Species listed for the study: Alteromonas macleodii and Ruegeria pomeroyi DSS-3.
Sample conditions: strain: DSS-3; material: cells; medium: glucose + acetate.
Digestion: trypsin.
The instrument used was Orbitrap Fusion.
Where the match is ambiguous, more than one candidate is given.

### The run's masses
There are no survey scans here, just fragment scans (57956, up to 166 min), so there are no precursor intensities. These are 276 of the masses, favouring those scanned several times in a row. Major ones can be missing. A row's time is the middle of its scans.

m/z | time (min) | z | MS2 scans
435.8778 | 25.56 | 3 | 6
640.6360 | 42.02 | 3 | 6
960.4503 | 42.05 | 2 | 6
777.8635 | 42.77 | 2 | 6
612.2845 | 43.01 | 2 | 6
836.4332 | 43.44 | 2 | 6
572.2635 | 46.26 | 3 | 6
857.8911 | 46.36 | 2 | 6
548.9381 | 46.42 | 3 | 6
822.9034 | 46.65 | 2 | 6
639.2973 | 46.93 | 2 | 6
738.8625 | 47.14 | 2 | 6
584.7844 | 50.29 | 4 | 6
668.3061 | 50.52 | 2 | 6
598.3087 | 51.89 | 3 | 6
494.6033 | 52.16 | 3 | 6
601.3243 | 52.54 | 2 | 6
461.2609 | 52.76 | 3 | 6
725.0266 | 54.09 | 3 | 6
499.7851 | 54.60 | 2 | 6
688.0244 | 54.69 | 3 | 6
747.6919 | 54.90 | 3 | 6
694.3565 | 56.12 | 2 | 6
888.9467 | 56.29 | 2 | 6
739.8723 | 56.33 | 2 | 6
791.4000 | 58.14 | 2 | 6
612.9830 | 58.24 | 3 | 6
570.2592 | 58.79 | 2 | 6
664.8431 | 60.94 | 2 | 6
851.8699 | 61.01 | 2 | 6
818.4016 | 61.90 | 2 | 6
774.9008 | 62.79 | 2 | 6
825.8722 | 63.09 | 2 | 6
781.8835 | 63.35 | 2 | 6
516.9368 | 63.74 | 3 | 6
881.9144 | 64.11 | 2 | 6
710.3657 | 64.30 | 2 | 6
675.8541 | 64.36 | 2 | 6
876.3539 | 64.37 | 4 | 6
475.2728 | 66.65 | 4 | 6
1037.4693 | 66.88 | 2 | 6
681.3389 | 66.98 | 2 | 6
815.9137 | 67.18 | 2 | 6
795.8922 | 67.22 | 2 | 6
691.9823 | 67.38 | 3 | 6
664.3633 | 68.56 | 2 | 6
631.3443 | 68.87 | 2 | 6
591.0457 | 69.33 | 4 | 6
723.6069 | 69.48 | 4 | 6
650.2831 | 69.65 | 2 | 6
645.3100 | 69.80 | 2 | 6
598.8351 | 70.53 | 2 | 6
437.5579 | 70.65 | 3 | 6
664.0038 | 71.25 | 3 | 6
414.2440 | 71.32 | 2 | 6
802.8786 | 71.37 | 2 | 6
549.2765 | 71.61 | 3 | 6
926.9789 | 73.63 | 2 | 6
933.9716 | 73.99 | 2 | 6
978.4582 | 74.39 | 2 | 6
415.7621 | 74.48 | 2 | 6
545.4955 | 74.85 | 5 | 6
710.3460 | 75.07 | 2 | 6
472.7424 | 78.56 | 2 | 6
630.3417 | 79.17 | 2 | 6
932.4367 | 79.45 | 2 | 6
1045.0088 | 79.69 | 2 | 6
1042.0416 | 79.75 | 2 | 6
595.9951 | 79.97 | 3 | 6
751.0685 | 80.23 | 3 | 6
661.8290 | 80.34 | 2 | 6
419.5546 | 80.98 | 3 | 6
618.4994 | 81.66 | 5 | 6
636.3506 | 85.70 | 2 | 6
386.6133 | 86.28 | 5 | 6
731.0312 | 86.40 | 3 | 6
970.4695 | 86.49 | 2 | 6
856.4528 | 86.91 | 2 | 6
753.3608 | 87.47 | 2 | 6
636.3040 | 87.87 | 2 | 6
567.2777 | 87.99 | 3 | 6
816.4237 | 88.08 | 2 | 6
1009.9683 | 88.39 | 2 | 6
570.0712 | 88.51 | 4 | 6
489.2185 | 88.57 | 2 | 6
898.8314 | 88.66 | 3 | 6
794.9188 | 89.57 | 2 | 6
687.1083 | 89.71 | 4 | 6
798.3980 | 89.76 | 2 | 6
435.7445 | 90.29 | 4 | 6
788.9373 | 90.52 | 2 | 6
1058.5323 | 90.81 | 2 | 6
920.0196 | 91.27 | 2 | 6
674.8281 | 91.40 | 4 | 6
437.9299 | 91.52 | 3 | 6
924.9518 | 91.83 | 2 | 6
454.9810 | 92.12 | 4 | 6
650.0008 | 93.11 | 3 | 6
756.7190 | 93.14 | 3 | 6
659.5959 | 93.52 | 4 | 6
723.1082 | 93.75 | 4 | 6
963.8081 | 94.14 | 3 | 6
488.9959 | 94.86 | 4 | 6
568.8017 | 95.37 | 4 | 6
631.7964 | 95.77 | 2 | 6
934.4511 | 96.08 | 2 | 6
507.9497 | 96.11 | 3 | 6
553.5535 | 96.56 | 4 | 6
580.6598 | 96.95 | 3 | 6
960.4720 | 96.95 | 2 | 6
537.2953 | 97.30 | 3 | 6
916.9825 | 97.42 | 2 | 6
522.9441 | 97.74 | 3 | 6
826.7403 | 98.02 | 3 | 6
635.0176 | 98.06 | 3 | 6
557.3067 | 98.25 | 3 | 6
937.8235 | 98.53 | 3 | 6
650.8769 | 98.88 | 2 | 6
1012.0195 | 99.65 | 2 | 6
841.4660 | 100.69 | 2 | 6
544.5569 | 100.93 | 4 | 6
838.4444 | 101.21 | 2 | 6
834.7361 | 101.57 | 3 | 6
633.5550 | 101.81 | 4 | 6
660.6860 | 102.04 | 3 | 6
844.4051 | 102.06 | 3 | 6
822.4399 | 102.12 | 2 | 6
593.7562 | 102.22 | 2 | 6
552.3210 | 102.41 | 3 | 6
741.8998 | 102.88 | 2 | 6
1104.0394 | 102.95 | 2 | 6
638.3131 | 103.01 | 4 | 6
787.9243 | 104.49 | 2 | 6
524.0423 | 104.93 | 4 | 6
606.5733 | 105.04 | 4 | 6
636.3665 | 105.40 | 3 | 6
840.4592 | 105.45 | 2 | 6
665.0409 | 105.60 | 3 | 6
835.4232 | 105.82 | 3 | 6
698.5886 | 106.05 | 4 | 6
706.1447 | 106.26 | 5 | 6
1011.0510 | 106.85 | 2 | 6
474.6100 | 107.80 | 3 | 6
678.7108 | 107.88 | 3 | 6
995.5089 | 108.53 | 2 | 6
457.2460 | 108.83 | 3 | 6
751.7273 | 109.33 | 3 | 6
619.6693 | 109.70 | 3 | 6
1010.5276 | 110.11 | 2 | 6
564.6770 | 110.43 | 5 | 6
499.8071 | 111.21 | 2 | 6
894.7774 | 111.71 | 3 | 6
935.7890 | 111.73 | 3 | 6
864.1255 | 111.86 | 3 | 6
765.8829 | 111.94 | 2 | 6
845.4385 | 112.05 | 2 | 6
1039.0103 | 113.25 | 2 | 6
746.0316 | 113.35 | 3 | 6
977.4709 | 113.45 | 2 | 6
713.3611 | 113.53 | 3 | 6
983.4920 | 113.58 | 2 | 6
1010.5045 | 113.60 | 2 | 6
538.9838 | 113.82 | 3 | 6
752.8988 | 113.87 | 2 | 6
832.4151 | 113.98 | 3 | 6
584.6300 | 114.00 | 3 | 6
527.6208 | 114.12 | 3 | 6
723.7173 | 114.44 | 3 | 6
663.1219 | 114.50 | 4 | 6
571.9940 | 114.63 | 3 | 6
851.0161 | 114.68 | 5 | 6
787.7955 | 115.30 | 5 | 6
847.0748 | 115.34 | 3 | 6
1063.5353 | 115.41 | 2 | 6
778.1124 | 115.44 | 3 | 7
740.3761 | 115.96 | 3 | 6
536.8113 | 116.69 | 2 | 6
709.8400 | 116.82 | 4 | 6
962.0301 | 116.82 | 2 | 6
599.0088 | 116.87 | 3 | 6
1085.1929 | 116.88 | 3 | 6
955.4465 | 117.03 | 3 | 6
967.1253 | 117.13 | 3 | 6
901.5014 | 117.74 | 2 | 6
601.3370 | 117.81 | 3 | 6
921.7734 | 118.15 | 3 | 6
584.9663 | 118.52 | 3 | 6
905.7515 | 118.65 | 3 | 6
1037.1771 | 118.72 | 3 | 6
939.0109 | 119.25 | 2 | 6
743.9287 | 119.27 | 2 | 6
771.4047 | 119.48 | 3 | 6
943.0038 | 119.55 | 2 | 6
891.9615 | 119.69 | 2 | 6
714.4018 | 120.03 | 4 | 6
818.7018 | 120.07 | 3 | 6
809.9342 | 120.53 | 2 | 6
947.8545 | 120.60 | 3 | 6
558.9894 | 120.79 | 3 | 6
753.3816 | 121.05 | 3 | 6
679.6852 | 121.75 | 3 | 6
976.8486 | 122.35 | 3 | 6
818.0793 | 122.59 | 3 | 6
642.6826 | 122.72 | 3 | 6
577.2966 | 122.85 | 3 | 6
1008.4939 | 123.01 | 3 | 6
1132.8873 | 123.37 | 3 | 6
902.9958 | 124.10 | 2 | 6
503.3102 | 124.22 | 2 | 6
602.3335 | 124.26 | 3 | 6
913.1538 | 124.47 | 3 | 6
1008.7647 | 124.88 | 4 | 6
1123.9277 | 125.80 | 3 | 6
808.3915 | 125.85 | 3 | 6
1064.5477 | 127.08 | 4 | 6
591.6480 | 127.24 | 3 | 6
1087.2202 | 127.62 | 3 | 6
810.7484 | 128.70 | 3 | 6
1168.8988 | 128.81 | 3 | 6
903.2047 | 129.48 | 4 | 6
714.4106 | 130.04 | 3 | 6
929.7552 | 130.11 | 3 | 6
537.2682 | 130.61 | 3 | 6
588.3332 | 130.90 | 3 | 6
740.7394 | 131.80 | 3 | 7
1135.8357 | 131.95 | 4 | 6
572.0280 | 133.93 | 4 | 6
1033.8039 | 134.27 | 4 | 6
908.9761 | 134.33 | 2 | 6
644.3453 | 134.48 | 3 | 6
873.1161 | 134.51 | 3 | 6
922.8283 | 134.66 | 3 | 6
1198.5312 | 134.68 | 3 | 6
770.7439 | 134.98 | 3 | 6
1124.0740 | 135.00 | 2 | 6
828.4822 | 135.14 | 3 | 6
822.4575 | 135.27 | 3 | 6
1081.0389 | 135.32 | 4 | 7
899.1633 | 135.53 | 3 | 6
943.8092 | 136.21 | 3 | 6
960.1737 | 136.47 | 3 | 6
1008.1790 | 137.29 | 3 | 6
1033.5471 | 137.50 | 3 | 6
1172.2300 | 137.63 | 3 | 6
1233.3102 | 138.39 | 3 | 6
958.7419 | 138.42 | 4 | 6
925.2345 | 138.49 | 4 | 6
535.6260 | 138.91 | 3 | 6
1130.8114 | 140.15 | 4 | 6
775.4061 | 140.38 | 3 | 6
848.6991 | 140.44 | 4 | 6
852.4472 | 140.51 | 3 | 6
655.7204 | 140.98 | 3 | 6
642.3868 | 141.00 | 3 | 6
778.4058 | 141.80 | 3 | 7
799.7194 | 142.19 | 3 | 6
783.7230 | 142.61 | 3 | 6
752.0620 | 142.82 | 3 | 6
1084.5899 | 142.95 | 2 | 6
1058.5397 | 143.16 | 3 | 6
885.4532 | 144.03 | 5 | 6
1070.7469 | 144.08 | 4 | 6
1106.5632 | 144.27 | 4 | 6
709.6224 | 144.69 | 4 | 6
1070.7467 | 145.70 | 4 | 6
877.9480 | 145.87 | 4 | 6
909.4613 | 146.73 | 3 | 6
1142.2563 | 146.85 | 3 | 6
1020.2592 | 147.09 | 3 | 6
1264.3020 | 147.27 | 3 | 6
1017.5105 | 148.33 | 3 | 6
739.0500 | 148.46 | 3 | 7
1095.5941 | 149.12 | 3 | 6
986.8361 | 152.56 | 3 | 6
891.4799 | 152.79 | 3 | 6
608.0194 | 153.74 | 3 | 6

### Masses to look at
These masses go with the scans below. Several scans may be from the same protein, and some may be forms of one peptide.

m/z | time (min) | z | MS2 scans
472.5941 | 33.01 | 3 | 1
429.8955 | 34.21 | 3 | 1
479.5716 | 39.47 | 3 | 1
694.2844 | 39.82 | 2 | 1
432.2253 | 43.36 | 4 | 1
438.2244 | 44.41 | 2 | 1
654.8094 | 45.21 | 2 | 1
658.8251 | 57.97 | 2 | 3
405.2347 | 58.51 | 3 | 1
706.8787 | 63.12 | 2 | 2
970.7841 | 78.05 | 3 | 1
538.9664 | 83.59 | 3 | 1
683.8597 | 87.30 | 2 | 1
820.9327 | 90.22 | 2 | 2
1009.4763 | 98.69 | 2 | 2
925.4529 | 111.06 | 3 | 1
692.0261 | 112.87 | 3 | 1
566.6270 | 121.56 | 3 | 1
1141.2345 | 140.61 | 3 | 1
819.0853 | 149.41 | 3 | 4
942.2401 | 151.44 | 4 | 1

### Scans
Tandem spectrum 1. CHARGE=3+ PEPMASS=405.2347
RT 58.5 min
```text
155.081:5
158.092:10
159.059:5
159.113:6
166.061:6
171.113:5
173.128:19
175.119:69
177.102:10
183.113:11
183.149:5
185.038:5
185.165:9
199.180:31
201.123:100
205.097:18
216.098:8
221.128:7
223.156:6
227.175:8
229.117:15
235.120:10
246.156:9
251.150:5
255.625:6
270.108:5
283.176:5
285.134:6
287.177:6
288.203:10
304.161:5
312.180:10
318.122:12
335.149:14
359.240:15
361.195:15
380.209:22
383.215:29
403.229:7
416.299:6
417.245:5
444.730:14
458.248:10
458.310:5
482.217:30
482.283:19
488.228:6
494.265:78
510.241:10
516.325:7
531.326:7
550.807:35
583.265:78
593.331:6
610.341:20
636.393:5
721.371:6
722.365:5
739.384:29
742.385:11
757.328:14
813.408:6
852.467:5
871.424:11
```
Annotated peaks:
ion	m/z
y8++	494.27
y1	175.12
y9++	550.81
a2	199.18
y6++	380.21
y7++	444.73
y7-NH3	871.42
y6-NH3	742.39
y1-NH3	158.09
b2	227.18
y4++	287.18
y3	417.25
y2	304.16
Likeliest peptide: LLVEGERLER
P(correct): 99%
Protein: NAD(+) diphosphatase (SPO3541, Q5LMM2)
Apparently also in the isolation window: FGASIEQVAHR (3+, m/z 405.55): b2 205.10, y2 312.18, y3 383.22, y4 482.28, y5 610.34, y6 739.38, y7 852.47

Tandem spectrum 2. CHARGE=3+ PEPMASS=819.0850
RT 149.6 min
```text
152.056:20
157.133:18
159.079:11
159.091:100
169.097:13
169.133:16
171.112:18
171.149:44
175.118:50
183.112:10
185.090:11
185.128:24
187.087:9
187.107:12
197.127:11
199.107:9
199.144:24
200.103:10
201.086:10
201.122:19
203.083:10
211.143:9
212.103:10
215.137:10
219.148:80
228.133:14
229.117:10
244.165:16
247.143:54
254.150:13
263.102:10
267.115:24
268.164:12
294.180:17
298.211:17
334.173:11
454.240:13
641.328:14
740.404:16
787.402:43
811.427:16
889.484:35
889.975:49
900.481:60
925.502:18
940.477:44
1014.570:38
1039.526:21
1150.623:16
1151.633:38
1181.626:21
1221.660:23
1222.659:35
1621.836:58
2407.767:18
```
Annotated peaks:
ion	m/z
a2	219.15
y9	900.48
b2	247.14
y1	175.12
y8	787.40
y18++	889.48
y12	1221.66
y21++	1039.53
y11	1150.62
GAV internal	228.13
AGA internal	200.10
Likeliest peptide: VFMDNAGAVETVAHILAEAAQAAR
P(correct): 90%
Protein: DNA polymerase III subunit alpha (dnaE, Q5LVP4)
Apparently also in the isolation window: VVVAYEPVWAIGTGLVPTLEQIAEVHDTLR (4+, m/z 819.70): b2 199.14, b3 298.21, y5 641.33, y6 740.40, y8 940.48, y10 1181.63, y14 1621.84

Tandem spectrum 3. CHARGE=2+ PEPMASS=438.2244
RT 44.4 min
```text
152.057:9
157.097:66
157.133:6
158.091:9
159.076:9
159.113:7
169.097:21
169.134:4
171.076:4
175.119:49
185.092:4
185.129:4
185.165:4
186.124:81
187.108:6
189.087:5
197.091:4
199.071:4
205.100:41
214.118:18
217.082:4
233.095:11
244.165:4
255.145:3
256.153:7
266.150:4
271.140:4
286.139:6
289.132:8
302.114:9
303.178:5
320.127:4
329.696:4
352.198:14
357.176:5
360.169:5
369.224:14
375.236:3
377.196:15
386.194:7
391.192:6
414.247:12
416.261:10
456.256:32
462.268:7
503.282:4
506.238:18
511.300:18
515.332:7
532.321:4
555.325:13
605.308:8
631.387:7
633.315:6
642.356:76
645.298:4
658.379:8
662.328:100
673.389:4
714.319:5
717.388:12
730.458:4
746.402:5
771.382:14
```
Annotated peaks:
ion	m/z
y6	662.33
a2	186.12
y1	175.12
b2	214.12
y4	506.24
y3	377.20
b4-H2O	352.20
y1-NH3	158.09
y5	605.31
y2-NH3	289.13
GVE internal	286.14
y3-NH3	360.17
GVEA internal	357.18
b3	271.14
b2-NH3	197.09
y6-NH3	645.30
Likeliest peptide: NVGVEAMR
P(correct): 99%
Protein: DNA polymerase III subunit alpha (dnaE, Q5LVP4)

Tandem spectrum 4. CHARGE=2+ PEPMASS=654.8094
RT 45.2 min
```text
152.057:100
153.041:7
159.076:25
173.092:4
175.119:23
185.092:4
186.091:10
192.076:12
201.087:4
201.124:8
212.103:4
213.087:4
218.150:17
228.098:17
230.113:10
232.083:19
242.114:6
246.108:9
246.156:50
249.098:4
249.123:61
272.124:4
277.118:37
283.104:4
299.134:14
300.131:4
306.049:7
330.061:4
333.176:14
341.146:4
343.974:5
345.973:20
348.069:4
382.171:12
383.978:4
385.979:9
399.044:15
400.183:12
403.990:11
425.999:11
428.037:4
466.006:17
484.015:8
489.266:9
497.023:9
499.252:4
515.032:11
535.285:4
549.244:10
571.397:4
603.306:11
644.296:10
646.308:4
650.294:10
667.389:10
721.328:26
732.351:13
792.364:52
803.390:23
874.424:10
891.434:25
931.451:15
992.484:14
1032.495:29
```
Annotated peaks:
ion	m/z
a2	249.12
b2	277.12
y11	1032.50
y8	803.39
y2	218.15
y10	931.45
y3	333.18
y7	732.35
ENGV internal	400.18
y6	603.31
TGA internal	230.11
y9	874.42
y5	489.27
y2-NH3	201.12
TGA-H2O internal	212.10
AAE internal	272.12
Likeliest peptide: FETGAAENGVDAK
P(correct): 99%
Protein: DNA polymerase III subunit alpha (dnaE, Q5LVP4)

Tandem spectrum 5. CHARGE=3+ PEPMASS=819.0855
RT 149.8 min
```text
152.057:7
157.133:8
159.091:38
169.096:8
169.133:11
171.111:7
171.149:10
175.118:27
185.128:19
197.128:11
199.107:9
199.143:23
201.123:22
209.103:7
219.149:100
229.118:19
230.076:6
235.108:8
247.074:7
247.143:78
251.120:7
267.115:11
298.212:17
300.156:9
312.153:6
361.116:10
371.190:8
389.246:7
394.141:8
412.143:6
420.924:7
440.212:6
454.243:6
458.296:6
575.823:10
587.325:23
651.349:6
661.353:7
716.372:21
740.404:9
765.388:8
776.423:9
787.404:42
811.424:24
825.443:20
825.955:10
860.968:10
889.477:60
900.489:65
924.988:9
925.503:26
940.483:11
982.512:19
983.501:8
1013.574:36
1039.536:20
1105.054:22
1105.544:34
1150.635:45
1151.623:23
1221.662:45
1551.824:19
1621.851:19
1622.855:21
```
Same precursor as scan 2 and at about the same time. Recurring here: that scan's b2, y1, y8, y9, y11, y12, y18++ and y21++.
Annotated peaks:
ion	m/z
a2	219.15
b2	247.14
y9	900.49
y18++	889.48
y11	1150.64
y12	1221.66
y8	787.40
y10	1013.57
b22++	1105.54
y1	175.12
y6	587.33
TV internal	201.12
y22++	1105.05
y7	716.37
y21++	1039.54
y16++	825.44
VE internal	229.12
LA internal	185.13
ILA internal	298.21
y17++	860.97
y11++	575.82
MDN internal	361.12
AVE internal	300.16
y19++	924.99
FMD internal	394.14
LA-CO internal	157.13
AV internal	171.11
AH internal	209.10
MD internal	247.07
DN internal	230.08
Likeliest peptide: VFMDNAGAVETVAHILAEAAQAAR
P(correct): 99%
Protein: DNA polymerase III subunit alpha (dnaE, Q5LVP4)

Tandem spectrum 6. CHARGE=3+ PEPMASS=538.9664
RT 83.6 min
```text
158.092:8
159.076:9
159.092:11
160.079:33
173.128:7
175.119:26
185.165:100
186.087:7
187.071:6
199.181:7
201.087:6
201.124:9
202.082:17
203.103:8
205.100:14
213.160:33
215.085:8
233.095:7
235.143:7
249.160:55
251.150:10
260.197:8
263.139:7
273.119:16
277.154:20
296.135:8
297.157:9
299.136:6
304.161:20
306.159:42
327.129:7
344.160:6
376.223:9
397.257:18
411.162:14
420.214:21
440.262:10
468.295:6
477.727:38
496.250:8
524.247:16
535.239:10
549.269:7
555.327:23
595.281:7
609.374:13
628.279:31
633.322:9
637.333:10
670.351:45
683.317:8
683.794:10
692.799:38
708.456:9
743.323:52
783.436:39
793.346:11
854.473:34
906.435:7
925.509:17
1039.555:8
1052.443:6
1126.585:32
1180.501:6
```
Annotated peaks:
ion	m/z
a2	185.17
y6	670.35
y7	783.44
y8	854.47
b2	213.16
y11	1126.59
y5	555.33
y3	397.26
y9	925.51
SNA internal	273.12
DSAH internal	411.16
b3	376.22
y10	1039.56
y2	260.20
SAH internal	296.14
y4	468.30
Likeliest peptide: LVYLSNAAIDSAHLK
P(correct): 99%
Protein: dihydroneopterin aldolase (SPO1362, Q5LTQ1)

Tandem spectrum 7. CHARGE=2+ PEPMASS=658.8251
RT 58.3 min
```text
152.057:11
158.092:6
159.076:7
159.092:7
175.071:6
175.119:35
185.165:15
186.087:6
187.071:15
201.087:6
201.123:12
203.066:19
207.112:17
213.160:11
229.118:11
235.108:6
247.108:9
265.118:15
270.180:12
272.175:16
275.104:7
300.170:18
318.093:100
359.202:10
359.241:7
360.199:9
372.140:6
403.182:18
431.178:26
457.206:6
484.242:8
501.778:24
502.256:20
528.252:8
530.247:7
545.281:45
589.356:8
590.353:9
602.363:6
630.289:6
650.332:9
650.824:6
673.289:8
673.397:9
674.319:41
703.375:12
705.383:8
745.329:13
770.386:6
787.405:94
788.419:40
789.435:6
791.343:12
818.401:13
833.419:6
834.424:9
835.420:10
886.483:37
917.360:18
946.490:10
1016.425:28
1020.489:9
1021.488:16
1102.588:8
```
Annotated peaks:
ion	m/z
b3	318.09
y7	787.41
y5	545.28
y6	674.32
y8	886.48
y1	175.12
b4	431.18
b2	203.07
a4	403.18
EG internal	187.07
DL-CO internal	201.12
DL internal	229.12
y3	360.20
y5-NH3	528.25
b5	530.25
EG-CO internal	159.08
GQ internal	186.09
y1-NH3	158.09
y7-NH3	770.39
a2	175.07
Likeliest peptide: SDDLVLEGQGQR
P(correct): 99%
Protein: Iron-sulfur cluster assembly family protein (SPO2506, Q5LQI4)
Apparently also in the isolation window: IVGVKDATGDLAR (2+, m/z 657.87): b2 213.16, b3 270.18, y3 359.24, y7 703.38, y8 818.40, y9 946.49, y11 1102.59

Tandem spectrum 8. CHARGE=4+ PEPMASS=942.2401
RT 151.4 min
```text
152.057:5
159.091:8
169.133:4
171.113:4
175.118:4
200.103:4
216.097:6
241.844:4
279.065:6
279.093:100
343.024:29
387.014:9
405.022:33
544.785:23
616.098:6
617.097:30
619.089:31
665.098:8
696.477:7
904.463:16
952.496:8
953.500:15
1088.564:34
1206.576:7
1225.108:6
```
Annotated peaks: none made
Likeliest peptide: unidentified

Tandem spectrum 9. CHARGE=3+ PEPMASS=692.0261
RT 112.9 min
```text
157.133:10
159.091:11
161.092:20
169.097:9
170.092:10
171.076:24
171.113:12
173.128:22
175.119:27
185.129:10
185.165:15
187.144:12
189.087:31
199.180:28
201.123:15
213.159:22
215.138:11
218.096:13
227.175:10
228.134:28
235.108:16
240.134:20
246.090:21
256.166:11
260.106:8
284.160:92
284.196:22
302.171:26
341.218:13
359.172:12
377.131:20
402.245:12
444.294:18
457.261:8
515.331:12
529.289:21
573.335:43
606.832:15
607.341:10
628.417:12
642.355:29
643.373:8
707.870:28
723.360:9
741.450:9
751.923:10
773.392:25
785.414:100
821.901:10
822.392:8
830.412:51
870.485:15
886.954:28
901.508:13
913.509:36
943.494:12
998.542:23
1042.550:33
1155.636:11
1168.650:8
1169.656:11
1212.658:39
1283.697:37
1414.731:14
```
Annotated peaks:
ion	m/z
y7	785.41
b3-H2O	284.16
y15++	830.41
y5	573.34
y11	1212.66
y12	1283.70
y8	913.51
y9	1042.55
b2	189.09
y12++	642.36
y16++	886.95
LI-CO internal	199.18
y13++	707.87
IN internal	228.13
y1	175.12
b3	302.17
y14++	773.39
b2-H2O	171.08
NM internal	246.09
a2	161.09
NMM internal	377.13
y4	444.29
y11++	606.83
y13	1414.73
NM-CO internal	218.10
LIN internal	341.22
GL internal	171.11
y17++	943.49
INM internal	359.17
TL-CO internal	187.14
TL internal	215.14
y10	1155.64
y15-NH3++	821.90
LI internal	227.18
y8++	457.26
MAG internal	260.11
Likeliest peptide: STLINMMAGLEKPDEGVIR
P(correct): 99%
Protein: Capsular polysaccharide export ATP-binding protein (kpsT, Q5LUV3)
Apparently also in the isolation window: VLAVQEVLPAWR (2+, m/z 690.90): b2 213.16, b3 284.20, y4 529.29, y7 870.49, y8 998.54, y10 1168.65

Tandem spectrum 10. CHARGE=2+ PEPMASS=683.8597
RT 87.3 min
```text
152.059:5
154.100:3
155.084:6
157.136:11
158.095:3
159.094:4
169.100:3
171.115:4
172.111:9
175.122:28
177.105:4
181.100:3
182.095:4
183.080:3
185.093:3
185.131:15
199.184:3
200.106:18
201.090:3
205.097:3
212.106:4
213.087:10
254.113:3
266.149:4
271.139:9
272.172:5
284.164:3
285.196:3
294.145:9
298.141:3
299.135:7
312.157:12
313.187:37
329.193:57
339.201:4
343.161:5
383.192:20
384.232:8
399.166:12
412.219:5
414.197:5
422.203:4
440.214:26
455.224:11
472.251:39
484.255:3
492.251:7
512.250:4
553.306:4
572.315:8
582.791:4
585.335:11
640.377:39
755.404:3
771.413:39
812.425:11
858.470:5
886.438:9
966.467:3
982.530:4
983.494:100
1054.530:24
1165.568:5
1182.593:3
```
Annotated peaks:
ion	m/z
y8	983.49
y4	472.25
y6	771.41
b3	313.19
y1	175.12
y9	1054.53
b2	185.13
PDW internal	399.17
y5	585.34
a2	157.14
y4-NH3	455.22
PD internal	213.09
AQA internal	271.14
y7	886.44
y8++	492.25
y10-NH3	1165.57
immonium W	159.09
PDWL internal	512.25
y10-H2O++	582.79
y10	1182.59
y1-NH3	158.10
PD-CO internal	185.09
PAE internal	298.14
y8-NH3	966.47
Likeliest peptide: LAQAPDWLPAER
P(correct): 99%
Protein: DNA polymerase III subunit alpha (dnaE, Q5LVP4)

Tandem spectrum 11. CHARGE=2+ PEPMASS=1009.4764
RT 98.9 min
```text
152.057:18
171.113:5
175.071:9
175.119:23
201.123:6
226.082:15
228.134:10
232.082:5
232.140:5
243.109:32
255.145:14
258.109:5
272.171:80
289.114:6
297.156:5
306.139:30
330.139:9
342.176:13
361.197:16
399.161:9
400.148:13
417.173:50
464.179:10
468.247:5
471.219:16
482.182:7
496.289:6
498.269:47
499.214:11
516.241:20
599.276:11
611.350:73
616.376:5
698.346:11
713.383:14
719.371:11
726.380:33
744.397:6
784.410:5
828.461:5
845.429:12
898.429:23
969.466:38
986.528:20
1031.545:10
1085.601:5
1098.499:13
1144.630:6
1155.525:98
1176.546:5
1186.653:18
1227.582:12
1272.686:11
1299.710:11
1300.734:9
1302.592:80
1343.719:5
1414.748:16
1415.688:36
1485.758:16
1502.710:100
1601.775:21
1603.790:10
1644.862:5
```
Annotated peaks:
ion	m/z
y14	1502.71
y11	1155.53
y2	272.17
y12	1302.59
y5	611.35
b4	417.17
y4	498.27
y9	969.47
y13	1415.69
y6	726.38
NQ internal	243.11
y8	898.43
y1	175.12
y15	1601.78
b5	516.24
y2-NH3	255.15
NQV internal	342.18
b4-NH3	400.15
y10	1098.50
b5-NH3	499.21
b7-H2O	698.35
QV internal	228.13
b4-H2O	399.16
SNQ internal	330.14
b2	175.07
b3	289.11
SL internal	201.12
GEA internal	258.11
Likeliest peptide: SSNQVSLFGEAGDDLPEPR
P(correct): 99%
Protein: DNA polymerase III subunit alpha (dnaE, Q5LVP4)

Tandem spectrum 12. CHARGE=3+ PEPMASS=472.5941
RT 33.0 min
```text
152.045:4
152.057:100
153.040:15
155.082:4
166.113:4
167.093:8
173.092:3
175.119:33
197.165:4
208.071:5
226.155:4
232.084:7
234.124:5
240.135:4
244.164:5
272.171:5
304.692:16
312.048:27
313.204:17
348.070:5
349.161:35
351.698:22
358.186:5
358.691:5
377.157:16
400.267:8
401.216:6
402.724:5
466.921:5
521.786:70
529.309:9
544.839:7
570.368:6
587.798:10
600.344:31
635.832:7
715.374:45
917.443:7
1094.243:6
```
Annotated peaks:
ion	m/z
y6	715.37
y5	600.34
y10++	587.80
y4	529.31
y3	400.27
y11-NH3++	635.83
y8	917.44
b5	570.37
prec-NH3+++	466.92
y2	244.16
y6++	358.19
y2-H2O	226.16
Likeliest peptide: KIKEAMDAERPK
P(correct): 99%
Protein: DNA polymerase III subunit alpha (dnaE, Q5LVP4)

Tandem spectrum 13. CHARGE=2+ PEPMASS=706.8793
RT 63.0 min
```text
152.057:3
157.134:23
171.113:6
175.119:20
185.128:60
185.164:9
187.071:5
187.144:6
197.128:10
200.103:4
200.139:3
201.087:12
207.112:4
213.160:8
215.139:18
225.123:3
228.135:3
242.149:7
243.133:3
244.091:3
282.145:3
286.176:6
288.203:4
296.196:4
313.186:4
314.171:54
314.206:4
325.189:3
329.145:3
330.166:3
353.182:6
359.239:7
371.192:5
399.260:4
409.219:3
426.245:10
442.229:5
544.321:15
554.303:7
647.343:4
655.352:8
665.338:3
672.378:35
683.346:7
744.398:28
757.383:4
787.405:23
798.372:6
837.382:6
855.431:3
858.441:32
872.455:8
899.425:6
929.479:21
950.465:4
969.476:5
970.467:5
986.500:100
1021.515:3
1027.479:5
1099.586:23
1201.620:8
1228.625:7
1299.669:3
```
Annotated peaks:
ion	m/z
y10	986.50
b2	185.13
b3	314.17
y6	672.38
y8	858.44
y11	1099.59
y7	787.41
a2	157.13
y9	929.48
y1	175.12
EI-CO internal	215.14
y5	544.32
AE internal	201.09
y6-NH3	655.35
y12	1228.63
y3	359.24
IGA internal	242.15
IG internal	171.11
a3	286.18
AEIG internal	371.19
y10-NH3	969.48
AD internal	187.07
y2	288.20
QAL internal	313.19
QA internal	200.10
EI internal	243.13
EI-H2O internal	225.12
DQ internal	244.09
y13	1299.67
Likeliest peptide: LAEIGAADQGQALR
P(correct): 99%
Protein: Iron-sulfur cluster assembly family protein (SPO2506, Q5LQI4)

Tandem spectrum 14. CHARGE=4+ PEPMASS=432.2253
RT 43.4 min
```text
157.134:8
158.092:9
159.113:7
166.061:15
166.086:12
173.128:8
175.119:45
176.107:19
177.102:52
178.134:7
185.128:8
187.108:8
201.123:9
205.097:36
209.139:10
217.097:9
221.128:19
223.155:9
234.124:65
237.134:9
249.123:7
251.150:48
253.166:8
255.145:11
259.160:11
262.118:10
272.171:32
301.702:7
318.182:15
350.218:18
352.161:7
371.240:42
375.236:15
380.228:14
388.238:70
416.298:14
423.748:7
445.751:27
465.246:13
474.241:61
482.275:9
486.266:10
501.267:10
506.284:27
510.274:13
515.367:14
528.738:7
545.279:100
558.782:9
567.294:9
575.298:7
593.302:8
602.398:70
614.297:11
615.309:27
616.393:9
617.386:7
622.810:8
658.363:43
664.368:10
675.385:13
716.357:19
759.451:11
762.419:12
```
Annotated peaks:
ion	m/z
y6++	388.24
b2	251.15
y1	175.12
y2	272.17
y7++	445.75
y4	506.28
b3	350.22
b4	465.25
y8++	510.27
y6+++	259.16
y2-NH3	255.15
y8-H2O++	501.27
DLRP internal	482.28
y9++	567.29
a2	223.16
y9-NH3++	558.78
y1-NH3	158.09
b5	593.30
y10-NH3++	622.81
HVD internal	352.16
b5-H2O	575.30
Likeliest peptide: LHVDQNEDLRPHPR
P(correct): 99%
Protein: dihydroneopterin aldolase (SPO1362, Q5LTQ1)
Apparently also in the isolation window: GFLAGQNR (2+, m/z 431.73): b2 205.10, b3 318.18, y4 474.24, y5 545.28, y6 658.36

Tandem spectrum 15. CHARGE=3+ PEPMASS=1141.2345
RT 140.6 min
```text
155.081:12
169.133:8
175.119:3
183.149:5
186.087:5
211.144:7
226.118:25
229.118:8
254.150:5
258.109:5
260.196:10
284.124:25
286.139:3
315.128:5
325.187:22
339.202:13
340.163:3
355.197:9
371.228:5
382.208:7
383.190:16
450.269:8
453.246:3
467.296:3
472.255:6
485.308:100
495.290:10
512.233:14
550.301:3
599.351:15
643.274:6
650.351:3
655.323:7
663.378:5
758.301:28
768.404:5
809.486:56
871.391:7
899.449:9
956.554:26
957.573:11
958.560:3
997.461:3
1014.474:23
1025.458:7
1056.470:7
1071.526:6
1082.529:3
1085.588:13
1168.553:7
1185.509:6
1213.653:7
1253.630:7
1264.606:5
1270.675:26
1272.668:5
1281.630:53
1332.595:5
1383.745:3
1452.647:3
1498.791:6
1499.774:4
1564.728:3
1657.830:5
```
Annotated peaks:
ion	m/z
y4	485.31
y7	809.49
b12	1281.63
y11	1270.68
y8	956.55
PGE internal	284.12
PQ internal	226.12
b9	1014.47
PVQ internal	325.19
DPGL internal	383.19
y5	599.35
PGEVE internal	512.23
y9	1085.59
PQI internal	339.20
b2	155.08
y2	260.20
b5	495.29
b8	899.45
EV internal	229.12
LP internal	211.14
y10	1213.65
b11	1168.55
b4	382.21
b6	655.32
a12	1253.63
PGEVEM internal	643.27
y13	1498.79
FPLN internal	472.26
GQE internal	315.13
QE internal	258.11
b3	254.15
PLNPQI internal	663.38
LP-CO internal	183.15
GQ internal	186.09
y3-NH3	371.23
b12-NH3	1264.61
b7	768.40
GEV internal	286.14
y12	1383.75
PLNPQ internal	550.30
LNPQ internal	453.25
NPQ internal	340.16
y4-H2O	467.30
Likeliest peptide: GPVQLC(cam)LMDPGLPGEVEMDLGQEFPLNPQIK
P(correct): 99%
Protein: DNA polymerase III subunit alpha (dnaE, Q5LVP4)

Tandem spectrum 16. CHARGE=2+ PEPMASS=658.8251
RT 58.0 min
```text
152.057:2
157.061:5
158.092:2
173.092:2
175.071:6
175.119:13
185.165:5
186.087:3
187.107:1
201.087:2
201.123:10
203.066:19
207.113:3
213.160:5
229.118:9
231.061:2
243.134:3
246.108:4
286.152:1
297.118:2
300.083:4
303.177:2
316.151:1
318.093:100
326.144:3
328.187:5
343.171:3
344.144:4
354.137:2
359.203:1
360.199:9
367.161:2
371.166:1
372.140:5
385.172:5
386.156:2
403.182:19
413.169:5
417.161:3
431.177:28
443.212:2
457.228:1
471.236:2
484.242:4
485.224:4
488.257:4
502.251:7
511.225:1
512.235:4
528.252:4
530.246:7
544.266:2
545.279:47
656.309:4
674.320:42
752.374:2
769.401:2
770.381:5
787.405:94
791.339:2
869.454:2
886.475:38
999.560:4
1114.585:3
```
Same precursor as scan 7 and at about the same time. Recurring here: that scan's b4, b5, y1, y3, y5, y6, y7 and y8.
Annotated peaks:
ion	m/z
b3	318.09
y7	787.41
y5	545.28
y6	674.32
y8	886.48
b4	431.18
b2	203.07
a4	403.18
y1	175.12
DL-CO internal	201.12
DL internal	229.12
y3	360.20
b5	530.25
a5	502.25
a2	175.07
LV-CO internal	185.17
LV internal	213.16
y7-NH3	770.38
b4-H2O	413.17
DLV internal	328.19
b3-H2O	300.08
y9	999.56
y5-NH3	528.25
y4	488.26
y6-H2O	656.31
DDL internal	344.14
b5-H2O	512.24
GQ internal	186.09
y3-NH3	343.17
y10	1114.59
LE internal	243.13
y1-NH3	158.09
y8-NH3	869.45
DD internal	231.06
y4-NH3	471.24
y2	303.18
y7-H2O	769.40
DDLV internal	443.21
GQGQ internal	371.17
y2-NH3	286.15
Likeliest peptide: SDDLVLEGQGQR
P(correct): 99%
Protein: Iron-sulfur cluster assembly family protein (SPO2506, Q5LQI4)

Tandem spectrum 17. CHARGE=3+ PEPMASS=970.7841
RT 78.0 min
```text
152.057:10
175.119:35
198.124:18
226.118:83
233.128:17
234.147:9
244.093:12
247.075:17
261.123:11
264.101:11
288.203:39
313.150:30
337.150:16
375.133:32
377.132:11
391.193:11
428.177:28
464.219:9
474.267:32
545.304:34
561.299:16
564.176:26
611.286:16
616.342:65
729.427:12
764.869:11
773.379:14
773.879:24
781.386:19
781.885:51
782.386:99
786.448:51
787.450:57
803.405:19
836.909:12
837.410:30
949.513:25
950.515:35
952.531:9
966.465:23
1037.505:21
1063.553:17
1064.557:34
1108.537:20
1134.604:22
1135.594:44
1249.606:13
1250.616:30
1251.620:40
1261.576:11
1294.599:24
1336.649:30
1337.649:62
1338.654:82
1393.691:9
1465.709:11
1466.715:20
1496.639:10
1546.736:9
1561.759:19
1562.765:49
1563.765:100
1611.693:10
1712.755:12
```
Annotated peaks: none made
Likeliest peptide: unassigned
Part of the spectrum fits: YPQSSVQVIGHTDSDGEAAYNQGLSER (3+, m/z 970.11): y1 175.12, b2 261.12, y3 391.19, y5 561.30, y7 803.41, y8 966.47, y9 1037.51, y10 1108.54, y12 1294.60, y15 1611.69

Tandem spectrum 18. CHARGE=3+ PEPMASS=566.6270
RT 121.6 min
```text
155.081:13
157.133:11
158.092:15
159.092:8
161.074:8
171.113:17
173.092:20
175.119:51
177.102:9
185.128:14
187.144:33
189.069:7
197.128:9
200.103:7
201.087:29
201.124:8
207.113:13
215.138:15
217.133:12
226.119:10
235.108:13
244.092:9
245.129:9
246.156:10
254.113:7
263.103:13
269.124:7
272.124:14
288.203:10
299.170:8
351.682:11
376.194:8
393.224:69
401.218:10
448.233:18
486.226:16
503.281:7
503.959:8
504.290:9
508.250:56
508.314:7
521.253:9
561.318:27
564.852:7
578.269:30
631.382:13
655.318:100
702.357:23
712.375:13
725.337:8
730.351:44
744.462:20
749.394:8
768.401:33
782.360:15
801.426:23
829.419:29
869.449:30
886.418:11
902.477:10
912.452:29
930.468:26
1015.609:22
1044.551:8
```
Annotated peaks:
ion	m/z
y5	655.32
y3	393.22
y4	508.25
y1	175.12
b6	730.35
TL-CO internal	187.14
y6	768.40
y7	869.45
b7	829.42
b2	201.09
b8-H2O	912.45
b8	930.47
a7	801.43
a6	702.36
a2	173.09
b4	486.23
y1-NH3	158.09
TL internal	215.14
b4-NH3++	235.11
FD internal	263.10
PF-CO internal	217.13
y2	246.16
a8	902.48
TL-H2O internal	197.13
PF internal	245.13
VT internal	201.12
y12++	749.39
y3-NH3	376.19
Likeliest peptide: AEERPFVTLFDFAR
P(correct): 99%
Protein: DNA polymerase III subunit alpha (dnaE, Q5LVP4)
Apparently also in the isolation window: GIQAAEISAILKDQIK (3+, m/z 566.67): b2 171.11, b3 299.17, y4 503.28, y6 744.46, y9 1015.61

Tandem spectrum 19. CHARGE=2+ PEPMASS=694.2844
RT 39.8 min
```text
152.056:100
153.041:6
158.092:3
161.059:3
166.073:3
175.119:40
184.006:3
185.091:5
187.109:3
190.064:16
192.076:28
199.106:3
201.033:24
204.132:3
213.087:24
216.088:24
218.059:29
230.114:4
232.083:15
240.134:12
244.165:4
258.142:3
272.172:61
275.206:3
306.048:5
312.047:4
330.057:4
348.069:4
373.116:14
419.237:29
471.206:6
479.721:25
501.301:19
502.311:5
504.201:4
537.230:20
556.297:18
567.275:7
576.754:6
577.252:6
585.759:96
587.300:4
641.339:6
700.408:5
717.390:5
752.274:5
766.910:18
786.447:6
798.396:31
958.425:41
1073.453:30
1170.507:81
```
Annotated peaks:
ion	m/z
y10++	585.76
y10	1170.51
y2	272.17
y8	958.43
y1	175.12
y7	798.40
y9	1073.45
y3	419.24
b2	218.06
y8++	479.72
PD internal	213.09
y9++	537.23
y4	556.30
a2	190.06
C(cam)PD internal	373.12
y10-NH3++	577.25
y10-H2O++	576.75
y8-NH3++	471.21
PD-CO internal	185.09
y1-NH3	158.09
Likeliest peptide: GC(cam)PDC(cam)GGQHFPR
P(correct): 99%
Protein: NAD(+) diphosphatase (SPO3541, Q5LMM2)

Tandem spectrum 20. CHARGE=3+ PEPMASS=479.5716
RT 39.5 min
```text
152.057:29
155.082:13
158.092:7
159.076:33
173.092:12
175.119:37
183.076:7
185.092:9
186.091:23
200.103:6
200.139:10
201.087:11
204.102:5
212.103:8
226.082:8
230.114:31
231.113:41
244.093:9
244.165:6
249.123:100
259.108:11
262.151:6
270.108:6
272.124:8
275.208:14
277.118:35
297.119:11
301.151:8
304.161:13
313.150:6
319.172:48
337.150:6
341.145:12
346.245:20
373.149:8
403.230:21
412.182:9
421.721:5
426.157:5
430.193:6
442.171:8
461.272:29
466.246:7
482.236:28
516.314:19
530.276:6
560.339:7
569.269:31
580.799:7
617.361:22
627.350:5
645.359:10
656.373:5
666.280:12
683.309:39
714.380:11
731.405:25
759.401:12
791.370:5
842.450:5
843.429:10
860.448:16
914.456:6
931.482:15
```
Compared with scan 4, this peptide measures about 128.09 Da heavier. Shared peaks include scan 4's b2. Shifted by that mass: that scan's y2 to 346.25 (y3 here), y3 to 461.27 (y4 here), y5 to 617.36 (y6 here), y6 to 731.41 (y7 here), y7 to 860.45 (y8 here).
Annotated peaks:
ion	m/z
a2	249.12
b2	277.12
TGA internal	230.11
y4	461.27
y7	731.41
y6	617.36
y3	346.25
y8	860.45
y9	931.48
y2	275.21
y7-NH3	714.38
b2-H2O	259.11
TGAA internal	301.15
AAE internal	272.12
TGA-H2O internal	212.10
y12++	580.80
y5	560.34
y9++	466.25
y11++	530.28
y9-NH3	914.46
GAA internal	200.10
y8-H2O++	421.72
Likeliest peptide: FETGAAENGVDAKK
P(correct): 99%
Protein: DNA polymerase III subunit alpha (dnaE, Q5LVP4)
Apparently also in the isolation window: EFNSYGSR (2+, m/z 480.21): y1 175.12, y2 262.15, y3 319.17, y4 482.24, y5 569.27, y6 683.31

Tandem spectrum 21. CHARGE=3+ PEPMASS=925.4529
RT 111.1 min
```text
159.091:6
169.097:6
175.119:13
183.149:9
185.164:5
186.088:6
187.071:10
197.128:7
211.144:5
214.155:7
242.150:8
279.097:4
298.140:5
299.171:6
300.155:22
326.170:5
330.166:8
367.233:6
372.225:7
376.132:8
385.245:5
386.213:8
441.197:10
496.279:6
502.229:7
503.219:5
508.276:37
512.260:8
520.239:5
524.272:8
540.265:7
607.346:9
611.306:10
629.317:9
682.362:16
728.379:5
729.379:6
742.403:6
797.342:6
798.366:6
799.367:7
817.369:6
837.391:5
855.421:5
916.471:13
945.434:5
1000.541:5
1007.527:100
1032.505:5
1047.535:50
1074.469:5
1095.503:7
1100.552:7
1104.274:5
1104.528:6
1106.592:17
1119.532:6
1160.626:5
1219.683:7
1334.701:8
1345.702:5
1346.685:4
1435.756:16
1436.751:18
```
Annotated peaks:
ion	m/z
y9	1047.54
y4	508.28
PLDD internal	441.20
y5	607.35
b2	242.15
y9++	524.27
a2	214.16
PLDDV internal	540.27
b7-H2O	799.37
b4-H2O	502.23
y21-NH3++	1119.53
b7	817.37
INA internal	299.17
b4	520.24
PLD internal	326.17
y12	1345.70
b4-NH3	503.22
b9	945.43
b10	1074.47
y10	1160.63
PAE internal	298.14
y7	837.39
Likeliest peptide: QLYDPAEGAENQINAIPLDDVPTYK
P(correct): 90%
Protein: DNA polymerase III subunit alpha (dnaE, Q5LVP4)
Apparently also in the isolation window: EGLITDLVPLDAVHAER (2+, m/z 924.50): y1 175.12, b2 187.07, b3 300.16, y4 512.26, b6 629.32, y6 682.36, b7 742.40, y9 1007.53, y10 1106.59, y11 1219.68, y12 1334.70, y13 1435.76

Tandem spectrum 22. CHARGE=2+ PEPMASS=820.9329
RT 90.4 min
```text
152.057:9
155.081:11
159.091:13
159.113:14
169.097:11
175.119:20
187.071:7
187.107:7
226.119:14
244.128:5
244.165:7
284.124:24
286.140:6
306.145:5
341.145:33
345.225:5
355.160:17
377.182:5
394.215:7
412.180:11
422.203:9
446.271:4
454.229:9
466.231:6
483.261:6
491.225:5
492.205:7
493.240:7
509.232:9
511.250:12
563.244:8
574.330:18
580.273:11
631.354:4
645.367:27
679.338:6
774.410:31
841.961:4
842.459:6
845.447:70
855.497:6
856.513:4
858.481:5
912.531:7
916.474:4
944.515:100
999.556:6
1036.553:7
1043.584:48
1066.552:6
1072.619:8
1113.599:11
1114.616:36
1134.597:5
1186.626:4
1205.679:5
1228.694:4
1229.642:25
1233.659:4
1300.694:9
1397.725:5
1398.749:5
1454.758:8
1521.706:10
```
Annotated peaks:
ion	m/z
y10	944.52
y9	845.45
y11	1043.58
y12	1114.62
GPAD internal	341.15
y8	774.41
y7	645.37
y13	1229.64
PAD internal	284.12
y1	175.12
y6	574.33
PADA internal	355.16
b3-H2O	226.12
a2	159.11
b7-H2O	580.27
b2-H2O	169.10
GP internal	155.08
y14	1300.69
PADAV internal	454.23
b6-H2O	509.23
y16	1454.76
b2	187.11
AD internal	187.07
b8-H2O	679.34
DAV internal	286.14
y15	1397.73
y3	345.23
b3	244.13
y4	446.27
Likeliest peptide: SVGPADAVVAEAGATGLR
P(correct): 99%
Protein: DNA polymerase III subunit alpha (dnaE, Q5LVP4)

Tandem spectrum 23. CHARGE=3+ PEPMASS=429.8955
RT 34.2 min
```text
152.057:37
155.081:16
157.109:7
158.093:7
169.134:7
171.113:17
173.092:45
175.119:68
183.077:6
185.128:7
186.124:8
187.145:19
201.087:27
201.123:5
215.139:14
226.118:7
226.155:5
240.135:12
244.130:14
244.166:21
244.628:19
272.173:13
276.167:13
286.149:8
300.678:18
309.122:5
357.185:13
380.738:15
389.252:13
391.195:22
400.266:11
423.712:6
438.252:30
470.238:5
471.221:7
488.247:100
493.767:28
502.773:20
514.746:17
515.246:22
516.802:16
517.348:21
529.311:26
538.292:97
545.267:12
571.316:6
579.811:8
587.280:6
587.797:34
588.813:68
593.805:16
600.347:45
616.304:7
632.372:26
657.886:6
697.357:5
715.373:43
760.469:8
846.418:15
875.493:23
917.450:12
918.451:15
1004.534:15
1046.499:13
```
Relative to scan 12, this peptide measures about 128.10 Da lighter. Recurring here: that scan's y2, y3, y4, y5, y6, y8 and y10++.
Annotated peaks:
ion	m/z
y5	600.35
y6	715.37
y10++	587.80
y4	529.31
y2	244.17
y5++	300.68
y9-H2O++	514.75
y7	846.42
y9	1046.50
y8	917.45
y3	400.27
y7++	423.71
y2-H2O	226.16
y6-H2O	697.36
Likeliest peptide: IKEAMDAERPK
P(correct): 99%
Protein: DNA polymerase III subunit alpha (dnaE, Q5LVP4)

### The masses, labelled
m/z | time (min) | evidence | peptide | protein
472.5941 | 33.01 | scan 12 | KIKEAMDAERPK | dnaE
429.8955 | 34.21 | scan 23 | IKEAMDAERPK | dnaE
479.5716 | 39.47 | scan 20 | FETGAAENGVDAKK | dnaE
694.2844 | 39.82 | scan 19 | GC(cam)PDC(cam)GGQHFPR | NAD(+) diphosphatase (Q5LMM2)
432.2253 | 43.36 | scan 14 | LHVDQNEDLRPHPR | dihydroneopterin aldolase (Q5LTQ1)
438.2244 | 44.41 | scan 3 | NVGVEAMR | dnaE
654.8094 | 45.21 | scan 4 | FETGAAENGVDAK | dnaE
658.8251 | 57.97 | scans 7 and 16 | SDDLVLEGQGQR | Iron-sulfur cluster assembly family protein (Q5LQI4)
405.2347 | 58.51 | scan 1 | LLVEGERLER | NAD(+) diphosphatase (Q5LMM2)
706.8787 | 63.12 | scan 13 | LAEIGAADQGQALR | Iron-sulfur cluster assembly family protein (Q5LQI4)
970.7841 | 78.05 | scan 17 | unknown | -
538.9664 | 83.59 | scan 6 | LVYLSNAAIDSAHLK | dihydroneopterin aldolase (Q5LTQ1)
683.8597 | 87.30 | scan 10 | LAQAPDWLPAER | dnaE
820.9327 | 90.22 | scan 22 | SVGPADAVVAEAGATGLR | dnaE
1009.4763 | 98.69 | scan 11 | SSNQVSLFGEAGDDLPEPR | dnaE
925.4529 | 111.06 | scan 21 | QLYDPAEGAENQINAIPLDDVPTYK | dnaE
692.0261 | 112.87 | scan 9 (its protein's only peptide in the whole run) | STLINMMAGLEKPDEGVIR | kpsT (rests on one peptide)
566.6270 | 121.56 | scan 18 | AEERPFVTLFDFAR | dnaE
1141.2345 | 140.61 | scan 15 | GPVQLC(cam)LMDPGLPGEVEMDLGQEFPLNPQIK | dnaE
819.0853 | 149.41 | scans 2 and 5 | VFMDNAGAVETVAHILAEAAQAAR | dnaE
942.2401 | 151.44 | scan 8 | unknown | -

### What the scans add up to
- Scans 1 and 19: 2 peptides of NAD(+) diphosphatase (SPO3541, Q5LMM2). These scans cover residues 46-55 and 178-189 of its 327 residues.
- Scans 2, 3, 4, 5, 10, 11, 12, 15, 18, 20, 21, 22 and 23: 12 peptides of DNA polymerase III subunit alpha (dnaE, Q5LVP4). These scans cover residues 591-615, 725-750, 850-857, 884-897, 947-977, 1096-1137 and 1142-1172 of its 1187 residues.
- Scans 6 and 14: 2 peptides of dihydroneopterin aldolase (SPO1362, Q5LTQ1). These scans cover residues 141-169 of its 306 residues.
- Scans 7, 13 and 16: 2 peptides of Iron-sulfur cluster assembly family protein (SPO2506, Q5LQI4). These scans cover residues 15-28 and 50-61 of its 107 residues.